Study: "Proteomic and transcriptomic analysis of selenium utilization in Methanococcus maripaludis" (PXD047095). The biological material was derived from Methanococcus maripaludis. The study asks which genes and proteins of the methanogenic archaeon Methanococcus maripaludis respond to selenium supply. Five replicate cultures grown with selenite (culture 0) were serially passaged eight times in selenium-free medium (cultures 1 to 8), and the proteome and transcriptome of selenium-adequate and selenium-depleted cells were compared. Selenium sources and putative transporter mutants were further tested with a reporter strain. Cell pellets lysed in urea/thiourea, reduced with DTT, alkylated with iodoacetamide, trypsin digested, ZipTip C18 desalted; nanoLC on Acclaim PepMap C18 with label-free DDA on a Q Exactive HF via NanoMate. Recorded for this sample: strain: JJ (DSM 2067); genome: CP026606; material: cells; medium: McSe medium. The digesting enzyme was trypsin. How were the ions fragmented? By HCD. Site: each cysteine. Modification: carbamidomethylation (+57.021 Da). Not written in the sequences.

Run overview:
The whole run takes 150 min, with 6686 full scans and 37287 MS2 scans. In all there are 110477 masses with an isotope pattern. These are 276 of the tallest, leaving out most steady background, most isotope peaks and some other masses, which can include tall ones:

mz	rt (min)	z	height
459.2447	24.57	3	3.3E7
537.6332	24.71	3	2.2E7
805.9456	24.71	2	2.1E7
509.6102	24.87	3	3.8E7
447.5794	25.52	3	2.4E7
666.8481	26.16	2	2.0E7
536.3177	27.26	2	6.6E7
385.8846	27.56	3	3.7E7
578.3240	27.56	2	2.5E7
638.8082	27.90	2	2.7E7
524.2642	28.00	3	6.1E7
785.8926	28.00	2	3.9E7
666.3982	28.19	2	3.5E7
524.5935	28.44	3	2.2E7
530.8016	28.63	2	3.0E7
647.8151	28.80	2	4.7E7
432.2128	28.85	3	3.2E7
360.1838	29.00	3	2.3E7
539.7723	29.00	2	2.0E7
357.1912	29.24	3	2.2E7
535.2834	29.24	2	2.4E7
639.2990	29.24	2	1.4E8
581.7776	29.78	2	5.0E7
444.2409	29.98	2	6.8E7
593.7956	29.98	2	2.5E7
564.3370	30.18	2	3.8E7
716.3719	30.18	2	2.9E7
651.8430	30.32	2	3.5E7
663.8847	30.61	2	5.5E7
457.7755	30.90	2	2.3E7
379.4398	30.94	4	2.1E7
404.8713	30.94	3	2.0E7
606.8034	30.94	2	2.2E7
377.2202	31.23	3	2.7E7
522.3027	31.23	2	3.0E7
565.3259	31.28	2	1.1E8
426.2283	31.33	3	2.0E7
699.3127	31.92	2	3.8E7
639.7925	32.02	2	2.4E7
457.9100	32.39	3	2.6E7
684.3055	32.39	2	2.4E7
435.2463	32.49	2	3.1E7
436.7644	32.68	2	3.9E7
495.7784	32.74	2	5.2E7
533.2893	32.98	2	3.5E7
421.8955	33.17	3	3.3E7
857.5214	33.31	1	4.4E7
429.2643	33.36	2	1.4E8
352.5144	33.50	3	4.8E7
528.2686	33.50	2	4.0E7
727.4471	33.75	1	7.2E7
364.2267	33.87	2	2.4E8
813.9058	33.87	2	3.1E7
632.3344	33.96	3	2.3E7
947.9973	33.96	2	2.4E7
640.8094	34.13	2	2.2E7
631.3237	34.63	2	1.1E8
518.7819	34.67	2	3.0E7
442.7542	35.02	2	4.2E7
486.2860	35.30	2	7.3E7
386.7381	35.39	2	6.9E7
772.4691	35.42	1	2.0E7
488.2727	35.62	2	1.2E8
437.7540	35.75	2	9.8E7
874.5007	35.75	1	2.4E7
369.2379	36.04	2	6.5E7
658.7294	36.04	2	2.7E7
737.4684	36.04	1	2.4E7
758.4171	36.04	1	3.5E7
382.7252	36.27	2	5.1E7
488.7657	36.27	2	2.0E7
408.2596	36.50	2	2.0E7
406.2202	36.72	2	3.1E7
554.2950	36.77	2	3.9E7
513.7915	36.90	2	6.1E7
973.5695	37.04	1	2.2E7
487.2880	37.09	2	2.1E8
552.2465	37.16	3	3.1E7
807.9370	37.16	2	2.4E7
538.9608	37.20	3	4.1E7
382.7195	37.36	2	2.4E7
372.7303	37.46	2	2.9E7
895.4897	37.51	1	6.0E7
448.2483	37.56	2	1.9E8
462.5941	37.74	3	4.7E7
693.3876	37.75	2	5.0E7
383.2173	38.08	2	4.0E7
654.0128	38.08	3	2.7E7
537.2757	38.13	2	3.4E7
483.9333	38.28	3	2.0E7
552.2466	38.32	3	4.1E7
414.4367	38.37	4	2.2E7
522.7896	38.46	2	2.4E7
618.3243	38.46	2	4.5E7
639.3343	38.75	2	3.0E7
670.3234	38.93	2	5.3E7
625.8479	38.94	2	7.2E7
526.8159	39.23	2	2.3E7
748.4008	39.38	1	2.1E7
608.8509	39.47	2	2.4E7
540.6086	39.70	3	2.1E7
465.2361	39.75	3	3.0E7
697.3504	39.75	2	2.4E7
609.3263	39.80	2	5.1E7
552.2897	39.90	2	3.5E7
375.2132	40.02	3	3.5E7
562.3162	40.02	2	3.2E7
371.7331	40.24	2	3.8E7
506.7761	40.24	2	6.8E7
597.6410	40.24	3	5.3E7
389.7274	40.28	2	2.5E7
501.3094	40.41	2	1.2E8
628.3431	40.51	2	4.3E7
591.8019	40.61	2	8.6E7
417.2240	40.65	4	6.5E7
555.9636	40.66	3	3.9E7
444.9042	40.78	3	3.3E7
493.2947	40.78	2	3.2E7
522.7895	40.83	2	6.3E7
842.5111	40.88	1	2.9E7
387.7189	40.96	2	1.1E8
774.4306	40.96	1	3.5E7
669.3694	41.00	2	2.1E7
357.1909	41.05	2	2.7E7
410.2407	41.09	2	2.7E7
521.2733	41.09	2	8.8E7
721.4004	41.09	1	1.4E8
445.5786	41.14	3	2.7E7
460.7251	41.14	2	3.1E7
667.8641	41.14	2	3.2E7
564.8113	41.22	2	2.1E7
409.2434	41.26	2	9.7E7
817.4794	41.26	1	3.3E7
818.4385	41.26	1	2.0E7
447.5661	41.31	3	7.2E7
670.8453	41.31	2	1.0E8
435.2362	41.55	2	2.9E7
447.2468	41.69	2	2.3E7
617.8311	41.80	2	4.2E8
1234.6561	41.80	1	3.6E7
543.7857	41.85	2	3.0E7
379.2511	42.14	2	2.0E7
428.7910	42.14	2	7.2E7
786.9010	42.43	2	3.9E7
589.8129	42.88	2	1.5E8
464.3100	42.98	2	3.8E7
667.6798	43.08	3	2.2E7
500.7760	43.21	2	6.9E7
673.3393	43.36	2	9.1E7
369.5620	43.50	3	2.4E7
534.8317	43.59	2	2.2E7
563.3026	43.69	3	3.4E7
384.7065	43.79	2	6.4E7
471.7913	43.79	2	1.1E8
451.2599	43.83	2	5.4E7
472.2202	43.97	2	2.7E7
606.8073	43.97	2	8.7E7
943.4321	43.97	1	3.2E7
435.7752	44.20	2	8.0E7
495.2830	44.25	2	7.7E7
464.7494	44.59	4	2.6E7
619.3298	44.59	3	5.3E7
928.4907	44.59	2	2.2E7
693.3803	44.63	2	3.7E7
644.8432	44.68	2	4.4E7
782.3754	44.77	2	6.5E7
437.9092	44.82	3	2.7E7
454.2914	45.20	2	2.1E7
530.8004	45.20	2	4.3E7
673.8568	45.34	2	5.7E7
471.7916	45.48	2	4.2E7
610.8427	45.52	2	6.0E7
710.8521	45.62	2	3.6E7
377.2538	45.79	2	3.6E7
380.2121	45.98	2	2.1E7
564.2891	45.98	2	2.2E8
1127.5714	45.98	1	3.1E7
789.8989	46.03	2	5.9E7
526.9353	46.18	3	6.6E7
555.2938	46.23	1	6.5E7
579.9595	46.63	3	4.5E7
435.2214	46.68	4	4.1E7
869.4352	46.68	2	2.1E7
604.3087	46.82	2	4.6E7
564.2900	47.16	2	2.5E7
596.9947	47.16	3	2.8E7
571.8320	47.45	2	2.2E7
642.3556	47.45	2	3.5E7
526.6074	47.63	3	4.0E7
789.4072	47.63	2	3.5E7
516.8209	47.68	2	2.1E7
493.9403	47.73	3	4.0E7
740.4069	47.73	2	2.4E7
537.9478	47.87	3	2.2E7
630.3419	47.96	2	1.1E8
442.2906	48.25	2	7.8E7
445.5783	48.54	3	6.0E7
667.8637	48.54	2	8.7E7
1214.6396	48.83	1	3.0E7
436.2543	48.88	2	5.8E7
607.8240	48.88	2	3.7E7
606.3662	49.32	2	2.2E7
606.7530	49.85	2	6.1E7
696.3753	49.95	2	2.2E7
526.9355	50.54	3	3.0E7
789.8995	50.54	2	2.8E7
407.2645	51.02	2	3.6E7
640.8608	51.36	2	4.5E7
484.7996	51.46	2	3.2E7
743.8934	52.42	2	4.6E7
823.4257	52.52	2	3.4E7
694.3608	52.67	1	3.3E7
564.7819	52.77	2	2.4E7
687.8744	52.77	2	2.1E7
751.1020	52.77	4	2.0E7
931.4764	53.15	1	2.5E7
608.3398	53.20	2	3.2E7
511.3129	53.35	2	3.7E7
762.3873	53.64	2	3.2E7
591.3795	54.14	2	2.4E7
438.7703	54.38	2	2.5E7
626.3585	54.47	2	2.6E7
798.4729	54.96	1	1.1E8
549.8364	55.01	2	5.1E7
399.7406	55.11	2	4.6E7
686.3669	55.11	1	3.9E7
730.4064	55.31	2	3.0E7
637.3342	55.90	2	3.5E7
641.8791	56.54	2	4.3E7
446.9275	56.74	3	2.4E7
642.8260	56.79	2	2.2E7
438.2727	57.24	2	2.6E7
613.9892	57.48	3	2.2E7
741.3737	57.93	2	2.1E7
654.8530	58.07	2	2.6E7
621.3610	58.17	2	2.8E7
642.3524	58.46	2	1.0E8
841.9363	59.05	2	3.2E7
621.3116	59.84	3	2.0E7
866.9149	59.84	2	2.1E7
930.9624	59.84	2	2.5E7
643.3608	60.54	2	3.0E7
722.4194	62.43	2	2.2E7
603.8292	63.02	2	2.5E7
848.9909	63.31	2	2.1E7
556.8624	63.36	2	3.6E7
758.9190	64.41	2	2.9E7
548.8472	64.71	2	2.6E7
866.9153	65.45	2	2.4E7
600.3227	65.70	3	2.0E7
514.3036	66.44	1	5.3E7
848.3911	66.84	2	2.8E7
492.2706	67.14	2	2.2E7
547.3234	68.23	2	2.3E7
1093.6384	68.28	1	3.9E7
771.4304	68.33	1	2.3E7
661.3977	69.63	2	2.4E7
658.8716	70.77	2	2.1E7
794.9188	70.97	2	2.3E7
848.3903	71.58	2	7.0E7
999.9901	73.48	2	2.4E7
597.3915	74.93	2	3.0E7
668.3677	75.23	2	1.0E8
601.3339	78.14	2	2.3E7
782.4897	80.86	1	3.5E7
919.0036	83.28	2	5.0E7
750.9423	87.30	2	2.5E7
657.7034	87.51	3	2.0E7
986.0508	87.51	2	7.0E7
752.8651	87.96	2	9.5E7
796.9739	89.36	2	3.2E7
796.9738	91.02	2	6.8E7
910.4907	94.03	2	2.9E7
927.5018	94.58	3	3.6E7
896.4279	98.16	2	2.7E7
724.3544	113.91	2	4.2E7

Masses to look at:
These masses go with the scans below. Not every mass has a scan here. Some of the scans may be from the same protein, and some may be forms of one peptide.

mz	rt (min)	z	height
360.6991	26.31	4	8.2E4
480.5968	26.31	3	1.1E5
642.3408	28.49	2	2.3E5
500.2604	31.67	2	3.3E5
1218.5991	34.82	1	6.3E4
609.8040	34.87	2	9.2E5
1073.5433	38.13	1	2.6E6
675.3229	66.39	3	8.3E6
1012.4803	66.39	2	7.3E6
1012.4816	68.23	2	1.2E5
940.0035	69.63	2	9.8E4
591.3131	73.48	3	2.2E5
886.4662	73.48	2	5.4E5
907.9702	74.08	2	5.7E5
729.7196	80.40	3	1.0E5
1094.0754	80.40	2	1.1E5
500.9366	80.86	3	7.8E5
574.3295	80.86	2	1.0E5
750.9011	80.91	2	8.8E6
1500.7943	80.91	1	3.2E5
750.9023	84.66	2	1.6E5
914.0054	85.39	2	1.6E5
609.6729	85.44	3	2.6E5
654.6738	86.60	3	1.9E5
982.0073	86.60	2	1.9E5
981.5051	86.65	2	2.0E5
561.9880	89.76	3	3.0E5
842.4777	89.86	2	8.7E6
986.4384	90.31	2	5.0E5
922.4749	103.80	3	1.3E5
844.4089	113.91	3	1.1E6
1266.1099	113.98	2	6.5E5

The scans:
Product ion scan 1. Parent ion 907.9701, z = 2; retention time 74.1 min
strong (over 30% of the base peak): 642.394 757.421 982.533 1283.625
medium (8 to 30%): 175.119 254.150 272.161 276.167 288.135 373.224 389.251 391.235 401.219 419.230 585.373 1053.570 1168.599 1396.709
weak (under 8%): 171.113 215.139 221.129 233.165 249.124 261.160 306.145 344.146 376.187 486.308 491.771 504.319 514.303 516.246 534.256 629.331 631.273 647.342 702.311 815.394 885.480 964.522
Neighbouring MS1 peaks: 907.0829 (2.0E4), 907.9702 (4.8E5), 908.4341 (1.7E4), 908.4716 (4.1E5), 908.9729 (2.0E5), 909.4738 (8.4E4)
ID: LGTFLDDAPQN[Deamidated]GPVLTR (0.99)
Fragment assignments: 642.394 (y6+); 982.533 (y9+); 757.421 (y7+); 1283.625 (y12+); 1053.570 (y10+); 1168.599 (y11+); 1396.709 (y13+); 254.150 (b3-H2O+); 272.161 (b3+); 389.251 (y3+); 175.119 (y1+); 288.135 (int GTF-H2O); 419.230 (b4+); 401.219 (b4-H2O+); 276.167 (y2+); 391.235 (a4+); 585.373 (y5+); 491.771 (y9++); 815.394 (b8-H2O+); 221.129 (int TF-CO); 647.342 (b6+); 306.145 (int GTF); 261.160 (int FL); 376.187 (int FLD); 629.331 (b6-H2O+); 885.480 (y8+); 249.124 (int TF); 233.165 (int FL-CO); 514.303 (b5-H2O+); 964.522 (y9-H2O+); 171.113 (b2+); 215.139 (int LT); 344.146 (int LDD)

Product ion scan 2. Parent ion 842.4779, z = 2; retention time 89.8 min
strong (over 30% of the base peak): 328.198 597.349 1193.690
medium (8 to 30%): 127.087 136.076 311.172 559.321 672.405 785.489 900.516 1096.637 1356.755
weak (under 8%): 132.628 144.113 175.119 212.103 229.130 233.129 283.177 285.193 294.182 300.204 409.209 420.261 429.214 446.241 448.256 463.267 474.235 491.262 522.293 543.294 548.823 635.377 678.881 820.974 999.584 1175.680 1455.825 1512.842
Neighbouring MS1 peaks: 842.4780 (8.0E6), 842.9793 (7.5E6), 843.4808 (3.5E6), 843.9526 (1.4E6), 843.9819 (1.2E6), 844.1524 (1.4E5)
ID: K[Carbamyl]GVYPPVDILPSLSR (0.90)
Fragment assignments: 1193.690 (y11+); 597.349 (y11++); 328.198 (b3+); 1096.637 (y10+); 311.172 (b3-NH3+); 559.321 (y5+); 785.489 (y7+); 1356.755 (y12+); 900.516 (y8+); 136.076 (Imm-Y); 672.405 (y6+); 229.130 (b2+); 463.267 (a4+); 409.209 (int PPVD); 548.823 (y10++); 212.103 (b2-NH3+); 144.113 (a1+); 491.262 (b4+); 300.204 (a3+); 635.377 (int PPVDIL); 999.584 (y9+); 1175.680 (y11-H2O+); 522.293 (int PPVDI); 294.182 (int PPV); 474.235 (b4-NH3+); 1455.825 (y13+); 175.119 (y1+); 1512.842 (y14+); 678.881 (y12++)

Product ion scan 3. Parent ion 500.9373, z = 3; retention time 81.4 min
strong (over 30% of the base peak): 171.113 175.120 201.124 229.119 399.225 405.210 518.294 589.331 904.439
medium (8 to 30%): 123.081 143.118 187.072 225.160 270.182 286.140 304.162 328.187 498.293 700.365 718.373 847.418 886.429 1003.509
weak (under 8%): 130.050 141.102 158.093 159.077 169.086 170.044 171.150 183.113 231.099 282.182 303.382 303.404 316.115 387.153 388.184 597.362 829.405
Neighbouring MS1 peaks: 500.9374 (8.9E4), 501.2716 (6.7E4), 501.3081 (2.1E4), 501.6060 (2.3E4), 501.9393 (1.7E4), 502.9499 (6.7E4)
ID: DLVAVVGEEALTER (0.99)
Fragment assignments: 201.124 (a2+); 405.210 (y3+); 229.119 (b2+); 904.439 (y8+); 518.294 (y4+); 589.331 (y5+); 175.120 (y1+); 171.113 (int VA); 399.225 (b4+); 718.373 (y6+); 328.187 (b3+); 143.118 (int VA-CO); 1003.509 (y9+); 187.072 (int GE); 270.182 (int VAV); 498.293 (b5+); 304.162 (y2+); 886.429 (y8-H2O+); 700.365 (y6-H2O+); 286.140 (int VGE); 847.418 (y7+); 316.115 (int GEE); 388.184 (y3-NH3+); 597.362 (b6+); 158.093 (y1-NH3+); 231.099 (int TE); 387.153 (int GEEA); 829.405 (y7-H2O+); 159.077 (int GE-CO)

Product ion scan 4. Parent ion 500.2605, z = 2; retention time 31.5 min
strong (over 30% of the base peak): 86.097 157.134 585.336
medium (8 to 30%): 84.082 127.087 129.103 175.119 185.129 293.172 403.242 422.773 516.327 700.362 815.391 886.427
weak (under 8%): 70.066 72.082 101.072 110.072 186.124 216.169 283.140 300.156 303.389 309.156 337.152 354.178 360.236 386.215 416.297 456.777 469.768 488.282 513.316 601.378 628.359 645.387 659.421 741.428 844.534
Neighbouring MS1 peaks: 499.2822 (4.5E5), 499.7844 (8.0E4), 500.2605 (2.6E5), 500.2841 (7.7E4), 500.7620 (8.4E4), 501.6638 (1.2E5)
ID: LADDPAIER (0.99)
Fragment assignments: 585.336 (y5+); 86.097 (Imm-L/I); 157.134 (a2+); 185.129 (b2+); 175.119 (y1+); 815.391 (y7+); 886.427 (y8+); 700.362 (y6+); 293.172 (y5++); 70.066 (Imm-P); 488.282 (y4+); 300.156 (b3+)

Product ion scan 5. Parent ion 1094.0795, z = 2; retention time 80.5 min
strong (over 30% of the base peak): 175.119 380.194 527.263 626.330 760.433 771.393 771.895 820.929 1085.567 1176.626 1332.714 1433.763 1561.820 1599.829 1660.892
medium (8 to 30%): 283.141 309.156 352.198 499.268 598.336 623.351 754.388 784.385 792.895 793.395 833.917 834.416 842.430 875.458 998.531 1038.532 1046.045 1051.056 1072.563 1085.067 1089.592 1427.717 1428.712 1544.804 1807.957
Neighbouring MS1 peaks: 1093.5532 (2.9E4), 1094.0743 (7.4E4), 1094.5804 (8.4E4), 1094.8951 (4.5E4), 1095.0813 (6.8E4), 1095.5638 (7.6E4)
ID: PPNAFVQTGVSTIDGTNTLVR (0.99)
Fragment assignments: 760.433 (y7+); 1433.763 (y14+); 1561.820 (y15+); 527.263 (b5+); 175.119 (y1+); 1332.714 (y13+); 1176.626 (y11+); 1660.892 (y16+); 626.330 (b6+); 1085.567 (precursor-NH3++); 380.194 (b4+); 309.156 (b3+); 499.268 (a5+); 1807.957 (y17+); 754.388 (b7+); 875.458 (y8+); 352.198 (a4+); 1072.563 (y10-NH3+); 283.141 (int PNA); 1089.592 (y10+); 1428.712 (b14+ iso1); 1544.804 (y15-NH3+); 1427.717 (b14+); 598.336 (a6+); 1085.067 (precursor-H2O++)

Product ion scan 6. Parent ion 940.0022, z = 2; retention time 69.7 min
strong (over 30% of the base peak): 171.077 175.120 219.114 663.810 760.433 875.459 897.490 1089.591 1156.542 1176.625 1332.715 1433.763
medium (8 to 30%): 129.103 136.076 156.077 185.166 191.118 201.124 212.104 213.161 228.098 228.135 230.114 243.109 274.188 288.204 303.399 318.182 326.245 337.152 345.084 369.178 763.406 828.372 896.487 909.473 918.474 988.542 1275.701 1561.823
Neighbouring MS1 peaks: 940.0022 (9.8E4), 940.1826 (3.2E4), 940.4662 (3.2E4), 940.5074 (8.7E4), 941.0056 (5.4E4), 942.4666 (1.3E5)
Compared with scan 5, this peptide measures about 308.15 Da lighter. Recurring here: that scan's y1+, y7+, y8+, y10+, y11+, y13+, y14+ and y15+. Shifted by that mass: scan 5's b5+ to 219.114 (b2+ here), b6+ to 318.182 (b3+ here).
ID: AFVQTGVSTIDGTNTLVR (0.99)
Fragment assignments: 1176.625 (y11+); 760.433 (y7+); 1332.715 (y13+); 1433.763 (y14+); 175.120 (y1+); 219.114 (b2+); 875.459 (y8+); 1089.591 (y10+); 988.542 (y9+); 191.118 (a2+); 230.114 (int QT); 228.135 (int VQ); 1275.701 (y12+); 213.161 (int LV); 318.182 (b3+); 185.166 (int LV-CO); 212.104 (int QT-H2O); 274.188 (y2+); 1561.823 (y15+)

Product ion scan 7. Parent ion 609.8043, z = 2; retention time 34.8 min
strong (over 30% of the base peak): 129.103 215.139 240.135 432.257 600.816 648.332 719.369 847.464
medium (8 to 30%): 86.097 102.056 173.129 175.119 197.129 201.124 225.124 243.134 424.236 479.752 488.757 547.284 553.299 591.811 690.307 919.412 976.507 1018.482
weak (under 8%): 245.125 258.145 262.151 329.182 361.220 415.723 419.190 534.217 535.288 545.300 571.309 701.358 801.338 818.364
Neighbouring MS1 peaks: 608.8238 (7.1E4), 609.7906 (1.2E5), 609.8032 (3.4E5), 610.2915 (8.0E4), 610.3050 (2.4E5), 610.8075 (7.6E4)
ID: SIVTQGVDEDR (0.99)
Fragment assignments: 173.129 (a2+); 201.124 (b2+); 175.119 (y1+); 919.412 (y8+); 102.056 (Imm-E); 690.307 (y6+); 1018.482 (y9+); 86.097 (Imm-L/I); 818.364 (y7+); 801.338 (y7-NH3+); 534.217 (y4+); 419.190 (y3+)

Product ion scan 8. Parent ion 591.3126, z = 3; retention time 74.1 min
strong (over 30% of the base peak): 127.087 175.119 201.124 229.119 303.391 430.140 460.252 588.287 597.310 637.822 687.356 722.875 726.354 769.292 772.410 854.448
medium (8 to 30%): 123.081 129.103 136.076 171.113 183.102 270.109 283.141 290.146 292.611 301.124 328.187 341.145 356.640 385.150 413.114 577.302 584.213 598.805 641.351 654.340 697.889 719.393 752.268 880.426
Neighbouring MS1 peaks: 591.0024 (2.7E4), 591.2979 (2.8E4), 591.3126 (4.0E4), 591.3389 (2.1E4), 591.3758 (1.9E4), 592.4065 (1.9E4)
Compared with scan 3, this peptide measures about 271.13 Da heavier. Recurring here: scan 3's b2+, b3+ and y1+.
ID: DLVAVVGEEALTERDR (0.90)
Fragment assignments: 201.124 (a2+); 722.875 (y13++); 175.119 (y1+); 229.119 (b2+); 637.822 (y11++); 772.410 (y14++); 687.356 (y12++); 588.287 (y10++); 290.146 (y2+); 328.187 (b3+); 171.113 (int VA)

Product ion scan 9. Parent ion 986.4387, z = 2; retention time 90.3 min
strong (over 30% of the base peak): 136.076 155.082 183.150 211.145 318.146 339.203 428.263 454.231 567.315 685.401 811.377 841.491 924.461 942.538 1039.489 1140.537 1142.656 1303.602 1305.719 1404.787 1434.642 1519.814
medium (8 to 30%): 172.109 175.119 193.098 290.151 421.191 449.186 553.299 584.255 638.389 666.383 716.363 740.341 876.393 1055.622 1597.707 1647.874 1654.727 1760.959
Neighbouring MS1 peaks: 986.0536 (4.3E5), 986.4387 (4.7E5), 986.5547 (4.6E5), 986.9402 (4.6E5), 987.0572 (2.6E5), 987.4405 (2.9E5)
ID: GYPGYMYTDLACLYER (0.99)
Fragment assignments: 1303.602 (y10+); 1140.537 (y9+); 318.146 (b3+); 1434.642 (y11+); 924.461 (y7+); 1039.489 (y8+); 155.082 (int PG); 136.076 (Imm-Y); 811.377 (y6+); 876.393 (y14++); 1654.727 (y13+); 449.186 (int PGYM); 740.341 (y5+); 175.119 (y1+); 193.098 (a2+); 290.151 (a3+); 1597.707 (y12+)
Apparently also in the isolation window: LPIQDVYSITGVGTVPVGR/2 at m/z 986.05, with 211.145 (b2+); 428.263 (y4+); 567.315 (b5+); 666.383 (b6+); 685.401 (y7+); 841.491 (y9+); 942.538 (y10+); 1055.622 (y11+); 1142.656 (y12+); 1305.719 (y13+); 1404.787 (y14+); 1519.814 (y15+); 1647.874 (y16+); 1760.959 (y17+)

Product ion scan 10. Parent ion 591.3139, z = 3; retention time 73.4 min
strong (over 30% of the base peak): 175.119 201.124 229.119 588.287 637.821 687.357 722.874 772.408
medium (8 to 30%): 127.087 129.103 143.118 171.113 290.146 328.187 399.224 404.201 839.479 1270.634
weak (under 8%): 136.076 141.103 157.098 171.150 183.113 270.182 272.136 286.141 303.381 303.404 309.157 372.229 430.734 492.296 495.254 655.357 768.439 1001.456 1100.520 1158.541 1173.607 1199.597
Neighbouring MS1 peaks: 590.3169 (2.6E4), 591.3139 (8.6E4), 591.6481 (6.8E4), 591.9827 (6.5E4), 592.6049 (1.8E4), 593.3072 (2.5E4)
The same precursor as scan 8. The peaks in common include scan 8's b3+, y1+, y2+, y10++, y11++, y12++, y13++ and y14++.
ID: DLVAVVGEEALTERDR (0.99)
Fragment assignments: 722.874 (y13++); 201.124 (a2+); 229.119 (b2+); 772.408 (y14++); 637.821 (y11++); 687.357 (y12++); 175.119 (y1+); 588.287 (y10++); 328.187 (b3+); 171.113 (int VA); 399.224 (b4+); 290.146 (y2+); 143.118 (int VA-CO); 129.103 (int VG-CO); 272.136 (y2-H2O+); 1158.541 (y10-NH3+); 495.254 (y8++); 430.734 (y7++); 270.182 (int VAV); 157.098 (int VG); 286.141 (int VGE)

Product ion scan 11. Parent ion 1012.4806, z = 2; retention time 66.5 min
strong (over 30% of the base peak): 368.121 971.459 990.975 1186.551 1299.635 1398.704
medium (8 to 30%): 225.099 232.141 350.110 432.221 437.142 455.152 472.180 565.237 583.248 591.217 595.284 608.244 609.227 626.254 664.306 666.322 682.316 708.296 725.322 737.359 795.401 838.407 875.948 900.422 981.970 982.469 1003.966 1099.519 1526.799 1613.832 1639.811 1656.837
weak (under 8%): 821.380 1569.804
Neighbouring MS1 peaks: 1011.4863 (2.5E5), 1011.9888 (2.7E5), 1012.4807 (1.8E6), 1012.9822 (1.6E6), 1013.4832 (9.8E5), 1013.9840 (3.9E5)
ID: DDHSK[Carbamyl]VISQAYAAYAEGR (0.90)
Fragment assignments: 1186.551 (y11+); 1299.635 (y12+); 1398.704 (y13+); 368.121 (b3+); 971.459 (y9+); 455.152 (b4+); 232.141 (y2+); 725.322 (b6+); 900.422 (y8+); 1099.519 (y10+); 626.254 (b5+); 737.359 (y7+); 708.296 (b6-NH3+); 350.110 (b3-H2O+); 666.322 (y6+); 595.284 (y5+); 432.221 (y4+); 608.244 (b5-H2O+); 609.227 (b5-NH3+); 838.407 (b7+); 437.142 (b4-H2O+); 1003.966 (precursor-NH3++); 1656.837 (y15+); 1639.811 (y15-NH3+); 225.099 (int HS); 821.380 (b7-NH3+); 1569.804 (y14+)

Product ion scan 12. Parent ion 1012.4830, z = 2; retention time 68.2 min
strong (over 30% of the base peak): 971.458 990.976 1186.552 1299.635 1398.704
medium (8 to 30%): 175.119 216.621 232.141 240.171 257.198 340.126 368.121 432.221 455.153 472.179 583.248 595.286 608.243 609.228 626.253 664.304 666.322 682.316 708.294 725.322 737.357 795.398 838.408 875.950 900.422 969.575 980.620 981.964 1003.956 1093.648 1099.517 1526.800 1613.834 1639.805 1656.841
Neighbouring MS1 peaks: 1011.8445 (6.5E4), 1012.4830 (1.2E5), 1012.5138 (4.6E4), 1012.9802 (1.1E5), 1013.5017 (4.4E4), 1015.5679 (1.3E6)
Same precursor as scan 11, but 2 min later. The peaks in common include scan 11's y7+, y8+, y9+, y10+, y11+, y12+, y13+ and y15+.
ID: DDHSK[Carbamyl]VISQAYAAYAEGR (0.90)
Fragment assignments: 1299.635 (y12+); 1186.552 (y11+); 1398.704 (y13+); 971.458 (y9+); 368.121 (b3+); 175.119 (y1+); 1099.517 (y10+); 900.422 (y8+); 455.153 (b4+); 232.141 (y2+); 708.294 (b6-NH3+); 725.322 (b6+); 595.286 (y5+); 737.357 (y7+); 666.322 (y6+); 432.221 (y4+); 626.253 (b5+); 1656.841 (y15+); 340.126 (a3+); 1003.956 (precursor-NH3++); 608.243 (b5-H2O+); 609.228 (b5-NH3+); 1639.805 (y15-NH3+); 838.408 (b7+)

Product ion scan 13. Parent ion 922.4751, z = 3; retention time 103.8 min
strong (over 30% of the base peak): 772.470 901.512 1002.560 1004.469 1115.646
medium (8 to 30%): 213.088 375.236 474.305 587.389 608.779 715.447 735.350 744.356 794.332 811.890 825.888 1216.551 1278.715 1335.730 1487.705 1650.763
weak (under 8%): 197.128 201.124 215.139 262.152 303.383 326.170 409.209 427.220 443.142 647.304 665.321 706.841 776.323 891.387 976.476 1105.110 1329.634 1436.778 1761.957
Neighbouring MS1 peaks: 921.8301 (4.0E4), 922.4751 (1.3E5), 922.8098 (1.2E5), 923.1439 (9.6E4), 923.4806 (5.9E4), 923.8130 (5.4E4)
ID: PDDDITHPIPDLTGYITEGQIVLSR (0.99)
Fragment assignments: 1002.560 (y9+); 772.470 (y7+); 901.512 (y8+); 1115.646 (y10+); 1004.469 (b9+); 794.332 (b7+); 1335.730 (y12+); 744.356 (b14++); 1487.705 (b14+); 474.305 (y4+); 1650.763 (b15+); 213.088 (b2+); 587.389 (y5+); 375.236 (y3+); 608.779 (b11++); 1278.715 (y11+); 735.350 (b14-H2O++); 825.888 (b15++); 1216.551 (b11+); 715.447 (y6+); 665.321 (b12++); 443.142 (b4+); 262.152 (y2+); 1329.634 (b12+); 706.841 (b13-H2O++); 326.170 (int IPD); 976.476 (a9+); 1761.957 (y16+); 427.220 (int PDLT); 215.139 (int IT); 1436.778 (y13+); 647.304 (int PDLTGY); 197.128 (int IT-H2O); 891.387 (b8+); 201.124 (int LS); 776.323 (b7-H2O+)

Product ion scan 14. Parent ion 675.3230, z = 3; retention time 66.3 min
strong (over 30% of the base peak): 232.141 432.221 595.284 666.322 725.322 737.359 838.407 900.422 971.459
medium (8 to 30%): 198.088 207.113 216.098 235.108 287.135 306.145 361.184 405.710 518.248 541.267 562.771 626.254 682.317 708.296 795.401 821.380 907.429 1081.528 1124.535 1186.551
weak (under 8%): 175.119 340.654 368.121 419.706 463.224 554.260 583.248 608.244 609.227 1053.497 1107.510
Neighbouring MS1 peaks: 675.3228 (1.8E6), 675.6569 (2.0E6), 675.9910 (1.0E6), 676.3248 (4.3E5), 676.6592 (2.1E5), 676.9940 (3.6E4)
Same neutral mass as scan 11, in a different charge state and at about the same time. Shared peaks include scan 11's y2+, y4+, y5+, y6+, y7+, y8+, y9+ and y11+.
ID: DDHSK[Carbamyl]VISQAYAAYAEGR (0.90)
Fragment assignments: 737.359 (y7+); 666.322 (y6+); 595.284 (y5+); 900.422 (y8+); 725.322 (b6+); 971.459 (y9+); 432.221 (y4+); 232.141 (y2+); 838.407 (b7+); 562.771 (b10++); 1124.535 (b10+); 207.113 (int AY-CO); 235.108 (int AY); 708.296 (b6-NH3+); 626.254 (b5+); 216.098 (int SQ); 361.184 (y3+); 306.145 (int AYA); 907.429 (b8-H2O+); 287.135 (int SQA); 518.248 (b9-H2O++); 821.380 (b7-NH3+); 1186.551 (y11+); 198.088 (int SQ-H2O); 419.706 (b7++); 175.119 (y1+); 368.121 (b3+); 609.227 (b5-NH3+); 554.260 (b10-NH3++); 1107.510 (b10-NH3+); 1053.497 (b9+); 608.244 (b5-H2O+); 463.224 (b8++)

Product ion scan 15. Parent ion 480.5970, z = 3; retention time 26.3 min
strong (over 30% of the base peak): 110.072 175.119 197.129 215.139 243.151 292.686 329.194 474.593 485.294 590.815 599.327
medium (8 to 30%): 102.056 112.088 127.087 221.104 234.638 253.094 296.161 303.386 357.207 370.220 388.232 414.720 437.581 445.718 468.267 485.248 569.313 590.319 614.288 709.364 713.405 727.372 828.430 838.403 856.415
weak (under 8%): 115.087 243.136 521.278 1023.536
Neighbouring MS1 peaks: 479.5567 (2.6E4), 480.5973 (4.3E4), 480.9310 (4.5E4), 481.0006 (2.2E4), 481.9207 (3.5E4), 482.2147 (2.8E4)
ID: EIAAARN[Deamidated]EVPGRR (0.99)
Fragment assignments: 215.139 (a2+); 474.593 (precursor-H2O+++); 292.686 (y5++); 175.119 (y1+); 243.151 (y4++); 599.327 (y11++); 590.815 (y11-NH3++); 485.294 (y4+); 197.129 (int VP); 856.415 (b8+); 838.403 (b8-H2O+); 590.319 (y11-H2O++); 357.207 (y6++); 727.372 (b7+); 102.056 (a1+); 468.267 (y4-NH3+); 437.581 (y12+++); 234.638 (y4-NH3++); 112.088 (Imm-R-NH3); 296.161 (b3-H2O+); 709.364 (b7-H2O+); 414.720 (y7++); 713.405 (y6+); 370.220 (int AAAR); 828.430 (y7+); 243.136 (b2+)

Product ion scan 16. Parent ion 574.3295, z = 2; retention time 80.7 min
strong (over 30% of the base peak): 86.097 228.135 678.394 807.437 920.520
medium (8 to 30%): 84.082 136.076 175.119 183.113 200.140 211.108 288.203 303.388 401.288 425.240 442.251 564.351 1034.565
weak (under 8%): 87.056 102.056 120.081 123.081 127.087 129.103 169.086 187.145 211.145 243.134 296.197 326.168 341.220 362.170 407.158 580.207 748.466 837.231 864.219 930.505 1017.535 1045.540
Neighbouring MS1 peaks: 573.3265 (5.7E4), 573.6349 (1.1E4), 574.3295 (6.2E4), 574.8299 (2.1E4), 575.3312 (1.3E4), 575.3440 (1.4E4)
ID: LNLENYILR (0.99)
Fragment assignments: 86.097 (Imm-L/I); 228.135 (b2+); 920.520 (y7+); 807.437 (y6+); 678.394 (y5+); 175.119 (y1+); 1034.565 (y8+); 200.140 (a2+); 211.108 (b2-NH3+); 564.351 (y4+); 401.288 (y3+); 288.203 (y2+); 136.076 (Imm-Y); 1017.535 (y8-NH3+); 243.134 (int LE); 341.220 (b3+); 102.056 (Imm-E); 87.056 (Imm-N); 407.158 (int ENY)

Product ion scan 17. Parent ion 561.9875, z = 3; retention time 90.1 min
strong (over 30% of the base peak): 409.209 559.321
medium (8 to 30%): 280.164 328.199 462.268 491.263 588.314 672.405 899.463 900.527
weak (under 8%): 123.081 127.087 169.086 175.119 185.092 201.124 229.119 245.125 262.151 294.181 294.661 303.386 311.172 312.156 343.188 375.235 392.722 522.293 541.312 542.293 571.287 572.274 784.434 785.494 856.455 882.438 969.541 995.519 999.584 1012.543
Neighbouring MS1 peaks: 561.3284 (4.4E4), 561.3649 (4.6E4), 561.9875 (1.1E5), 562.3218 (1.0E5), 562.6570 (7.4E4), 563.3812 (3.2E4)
Same neutral mass as scan 2, at another charge and at about the same time. A modification may sit on another residue here, which would move the fragments between the two sites. Shared peaks include scan 2's b3+, b4+, y1+, y5+, y6+, y7+ and y9+.
ID: [Carbamyl]-KGVYPPVDILPSLSR (0.85)
Fragment assignments: 559.321 (y5+); 409.209 (int PPVD); 491.263 (b4+); 899.463 (b8+); 280.164 (y5++); 672.405 (y6+); 588.314 (b5+); 462.268 (y4+); 328.199 (b3+); 343.188 (b6++); 785.494 (y7+); 312.156 (int PVD); 175.119 (y1+); 294.661 (b5++); 522.293 (int PPVDI); 542.293 (y5-NH3+); 201.124 (int SL); 541.312 (y5-H2O+); 882.438 (b8-NH3+); 1012.543 (b9+); 311.172 (b3-NH3+); 571.287 (b5-NH3+); 185.092 (int PS); 999.584 (y9+); 375.235 (y3+); 245.125 (y2-NH3+); 995.519 (b9-NH3+); 229.119 (int DI); 784.434 (b7+); 294.181 (int PPV); 392.722 (b7++); 262.151 (y2+)

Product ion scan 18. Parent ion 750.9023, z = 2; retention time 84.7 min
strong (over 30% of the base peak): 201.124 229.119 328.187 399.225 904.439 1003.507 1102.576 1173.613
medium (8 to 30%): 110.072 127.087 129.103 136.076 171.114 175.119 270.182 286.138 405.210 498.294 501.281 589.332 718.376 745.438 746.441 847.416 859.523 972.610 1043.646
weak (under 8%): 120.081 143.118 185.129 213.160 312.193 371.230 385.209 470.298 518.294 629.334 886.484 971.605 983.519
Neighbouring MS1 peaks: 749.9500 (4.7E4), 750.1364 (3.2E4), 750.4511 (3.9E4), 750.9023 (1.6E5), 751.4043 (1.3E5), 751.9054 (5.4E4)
The same neutral mass as scan 3, in a different charge state, but 3 min later. The peaks in common include that scan's y1+, y3+, y4+, y5+, y6+, y7+, y8+ and y9+.
ID: DLVAVVGEEALTER (0.99)
Fragment assignments: 904.439 (y8+); 1003.507 (y9+); 399.225 (b4+); 328.187 (b3+); 229.119 (b2+); 1173.613 (y11+); 201.124 (a2+); 1102.576 (y10+); 175.119 (y1+); 498.294 (b5+); 589.332 (y5+); 718.376 (y6+); 847.416 (y7+); 171.114 (int VA); 405.210 (y3+); 270.182 (int VAV); 286.138 (int VGE); 470.298 (a5+); 143.118 (int VA-CO); 518.294 (y4+); 213.160 (int LV); 371.230 (a4+); 385.209 (int VVGE); 185.129 (int AL)

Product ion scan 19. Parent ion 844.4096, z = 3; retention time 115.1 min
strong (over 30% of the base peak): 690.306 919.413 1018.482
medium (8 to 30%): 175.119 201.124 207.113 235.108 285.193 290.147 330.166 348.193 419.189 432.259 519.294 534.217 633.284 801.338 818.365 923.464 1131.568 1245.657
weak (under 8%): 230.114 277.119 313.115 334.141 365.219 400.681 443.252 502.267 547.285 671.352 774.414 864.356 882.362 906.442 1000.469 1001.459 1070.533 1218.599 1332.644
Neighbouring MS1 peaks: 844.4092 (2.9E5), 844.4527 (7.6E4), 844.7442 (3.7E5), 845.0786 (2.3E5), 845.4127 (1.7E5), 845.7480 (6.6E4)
Compared with scan 7, the neutral mass is about 1312.61 Da heavier. Shared peaks include that scan's y1+, y3+, y4+, y6+, y7+, y8+ and y9+.
ID: SFLK[Carbamyl]FADAFENSIVTQGVDEDR (0.90)
Fragment assignments: 1018.482 (y9+); 919.413 (y8+); 690.306 (y6+); 235.108 (b2+); 1131.568 (y10+); 175.119 (y1+); 534.217 (y4+); 419.189 (y3+); 207.113 (a2+); 818.365 (y7+); 348.193 (b3+); 801.338 (y7-NH3+); 201.124 (int SI); 290.147 (y2+); 432.259 (int FLK[Carbamyl]); 519.294 (b4+); 633.284 (y5+); 923.464 (b8+); 285.193 (int LK[Carbamyl]); 1218.599 (y11+); 1332.644 (y12+); 906.442 (b8-NH3+); 230.114 (int TQ); 502.267 (b4-NH3+); 1070.533 (b9+); 334.141 (int FAD); 277.119 (int FE); 400.681 (y7-H2O++); 1001.459 (y9-NH3+); 1000.469 (y9-H2O+)

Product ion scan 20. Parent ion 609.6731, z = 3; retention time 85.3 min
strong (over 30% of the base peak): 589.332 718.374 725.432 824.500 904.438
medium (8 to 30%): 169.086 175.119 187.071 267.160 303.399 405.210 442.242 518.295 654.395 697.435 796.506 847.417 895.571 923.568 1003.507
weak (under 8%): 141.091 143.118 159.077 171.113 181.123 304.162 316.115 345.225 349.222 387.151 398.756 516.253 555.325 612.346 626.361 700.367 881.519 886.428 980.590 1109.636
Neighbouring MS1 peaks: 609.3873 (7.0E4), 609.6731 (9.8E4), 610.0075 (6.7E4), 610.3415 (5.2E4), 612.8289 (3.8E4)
Relative to scan 3, the neutral mass is about 326.21 Da heavier. The peaks in common include scan 3's y2+, y3+, y4+, y5+, y6+, y7+, y8+ and y9+. Moved by the same mass: that scan's b2+ to 555.325 (b5+ here), b3+ to 654.395 (b6+ here), b4+ to 725.432 (b7+ here), b5+ to 824.500 (b8+ here), b6+ to 923.568 (b9+ here).
ID: GLRDLVAVVGEEALTER (0.99)
Fragment assignments: 904.438 (y8+); 725.432 (b7+); 824.500 (b8+); 589.332 (y5+); 718.374 (y6+); 1003.507 (y9+); 796.506 (a8+); 405.210 (y3+); 518.295 (y4+); 847.417 (y7+); 175.119 (y1+); 442.242 (b4+); 654.395 (b6+); 187.071 (int GE); 923.568 (b9+); 895.571 (a9+); 697.435 (a7+); 980.590 (b10+); 555.325 (b5+); 143.118 (a2+); 304.162 (y2+); 171.113 (b2+); 316.115 (int GEE); 886.428 (y8-H2O+); 387.151 (int GEEA); 700.367 (y6-H2O+); 159.077 (int GE-CO); 1109.636 (b11+)

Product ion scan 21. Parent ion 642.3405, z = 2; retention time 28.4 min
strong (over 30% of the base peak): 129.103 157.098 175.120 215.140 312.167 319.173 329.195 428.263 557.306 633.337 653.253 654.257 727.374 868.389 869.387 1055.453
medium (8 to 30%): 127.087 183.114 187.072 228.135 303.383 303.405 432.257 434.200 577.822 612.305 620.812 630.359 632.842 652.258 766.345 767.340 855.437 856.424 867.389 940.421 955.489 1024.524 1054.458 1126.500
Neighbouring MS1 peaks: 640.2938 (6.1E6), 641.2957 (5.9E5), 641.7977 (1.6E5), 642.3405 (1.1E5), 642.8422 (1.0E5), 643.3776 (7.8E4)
Against scan 15, the neutral mass is about 156.10 Da lighter. The peaks in common include scan 15's b7+, b8+ and y1+. Moved by the same mass: scan 15's y4+ to 329.195 (y3+ here), y6+ to 557.306 (y5+ here).
ID: EIAAARN[Deamidated]EVPGR (0.80)
Fragment assignments: 633.337 (precursor-H2O++); 175.120 (y1+); 727.374 (b7+); 557.306 (y5+); 428.263 (y4+); 329.195 (y3+); 215.140 (a2+); 312.167 (y3-NH3+); 955.489 (b9+); 856.424 (b8+); 577.822 (y11++); 1024.524 (y10-NH3+)

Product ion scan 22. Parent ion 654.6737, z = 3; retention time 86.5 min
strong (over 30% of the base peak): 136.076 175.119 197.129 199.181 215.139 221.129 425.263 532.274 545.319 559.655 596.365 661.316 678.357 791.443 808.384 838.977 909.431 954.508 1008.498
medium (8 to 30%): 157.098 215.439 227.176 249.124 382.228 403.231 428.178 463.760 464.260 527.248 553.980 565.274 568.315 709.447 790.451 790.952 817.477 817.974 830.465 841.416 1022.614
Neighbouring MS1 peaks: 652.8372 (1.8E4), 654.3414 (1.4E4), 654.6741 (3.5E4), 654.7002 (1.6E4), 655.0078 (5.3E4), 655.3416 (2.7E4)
ID: LLAEHNLYVTFEEIDR (0.99)
Fragment assignments: 909.431 (y7+); 175.119 (y1+); 661.316 (y5+); 808.384 (y6+); 136.076 (Imm-Y); 791.443 (b7+); 532.274 (y4+); 199.181 (a2+); 954.508 (b8+); 221.129 (int TF-CO); 1008.498 (y8+); 678.357 (b6+); 403.231 (y3+); 227.176 (b2+); 249.124 (int TF)

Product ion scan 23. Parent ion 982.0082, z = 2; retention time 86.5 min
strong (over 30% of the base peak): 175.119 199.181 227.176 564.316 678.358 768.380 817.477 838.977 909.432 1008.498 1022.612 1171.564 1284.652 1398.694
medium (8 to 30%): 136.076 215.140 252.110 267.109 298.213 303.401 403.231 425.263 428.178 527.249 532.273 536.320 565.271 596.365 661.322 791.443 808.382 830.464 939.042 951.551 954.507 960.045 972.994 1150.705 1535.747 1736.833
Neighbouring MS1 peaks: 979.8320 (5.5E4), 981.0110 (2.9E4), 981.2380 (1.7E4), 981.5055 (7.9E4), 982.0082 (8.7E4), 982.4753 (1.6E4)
ID: LLAEHNLYVTFEEIDR isolated at M+1 (0.99)
Fragment assignments: 1171.564 (y9+); 175.119 (y1+); 1398.694 (y11+); 909.432 (y7+); 1284.652 (y10+); 1008.498 (y8+); 678.358 (b6+); 227.176 (b2+); 564.316 (b5+); 768.380 (y12++); 199.181 (a2+); 791.443 (b7+); 1535.747 (y12+); 536.320 (a5+); 972.994 (precursor-NH3++); 267.109 (int EH); 252.110 (int HN); 808.382 (y6+); 298.213 (b3+); 954.507 (b8+); 661.322 (y5+); 136.076 (Imm-Y); 532.273 (y4+); 403.231 (y3+)

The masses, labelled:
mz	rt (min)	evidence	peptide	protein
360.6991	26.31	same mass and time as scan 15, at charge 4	EIAAARN[Deamidated]EVPGRR	atpB
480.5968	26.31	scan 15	EIAAARN[Deamidated]EVPGRR	atpB
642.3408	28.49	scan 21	EIAAARN[Deamidated]EVPGR (uncertain)	atpB, if the peptide is right
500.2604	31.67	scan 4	LADDPAIER	atpB
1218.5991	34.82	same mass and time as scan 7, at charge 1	SIVTQGVDEDR	atpB
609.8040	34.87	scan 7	SIVTQGVDEDR	atpB
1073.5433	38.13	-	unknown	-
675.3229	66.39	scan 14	DDHSK[Carbamyl]VISQAYAAYAEGR	atpB
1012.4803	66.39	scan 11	DDHSK[Carbamyl]VISQAYAAYAEGR	atpB
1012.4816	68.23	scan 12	DDHSK[Carbamyl]VISQAYAAYAEGR	atpB
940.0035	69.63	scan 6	AFVQTGVSTIDGTNTLVR	atpB
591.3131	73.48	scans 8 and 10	DLVAVVGEEALTERDR	atpB
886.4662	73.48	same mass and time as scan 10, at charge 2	DLVAVVGEEALTERDR	atpB
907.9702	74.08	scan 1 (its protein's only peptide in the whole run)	LGTFLDDAPQN[Deamidated]GPVLTR	Helix-turn-helix transcriptional regulator (A0A8T3W890) (rests on one peptide)
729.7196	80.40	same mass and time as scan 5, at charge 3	PPNAFVQTGVSTIDGTNTLVR	atpB
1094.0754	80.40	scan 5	PPNAFVQTGVSTIDGTNTLVR	atpB
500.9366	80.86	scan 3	DLVAVVGEEALTER	atpB
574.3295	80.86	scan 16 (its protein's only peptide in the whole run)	LNLENYILR	MMP1236 (rests on one peptide)
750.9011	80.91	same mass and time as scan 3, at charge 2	DLVAVVGEEALTER	atpB
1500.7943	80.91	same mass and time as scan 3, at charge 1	DLVAVVGEEALTER	atpB
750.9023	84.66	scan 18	DLVAVVGEEALTER	atpB
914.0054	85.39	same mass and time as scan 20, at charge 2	GLRDLVAVVGEEALTER	atpB
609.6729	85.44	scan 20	GLRDLVAVVGEEALTER	atpB
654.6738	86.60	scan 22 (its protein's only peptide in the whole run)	LLAEHNLYVTFEEIDR	tgtA (rests on one peptide)
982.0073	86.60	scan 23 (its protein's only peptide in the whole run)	LLAEHNLYVTFEEIDR isolated at M+1	tgtA (rests on one peptide)
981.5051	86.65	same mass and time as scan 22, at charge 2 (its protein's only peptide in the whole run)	LLAEHNLYVTFEEIDR	tgtA (rests on one peptide)
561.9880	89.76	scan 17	[Carbamyl]-KGVYPPVDILPSLSR	atpB
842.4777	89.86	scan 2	K[Carbamyl]GVYPPVDILPSLSR	atpB
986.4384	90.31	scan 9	GYPGYMYTDLACLYER	atpB
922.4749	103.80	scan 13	PDDDITHPIPDLTGYITEGQIVLSR	atpB
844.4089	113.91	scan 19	SFLK[Carbamyl]FADAFENSIVTQGVDEDR	atpB
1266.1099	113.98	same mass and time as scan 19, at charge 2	SFLK[Carbamyl]FADAFENSIVTQGVDEDR	atpB

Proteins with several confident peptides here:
- Scans 2, 3, 4, 5, 6, 7, 8, 9, 10, 11, 12, 13, 14, 15, 17, 18, 19 and 20: 13 peptides of A-type ATP synthase subunit B (atpB, Q6LYE6). These scans cover residues 128-148, 218-226, 264-292, 312-336, 341-355 and 368-426 of its 462 residues. Scan 21 may belong here too.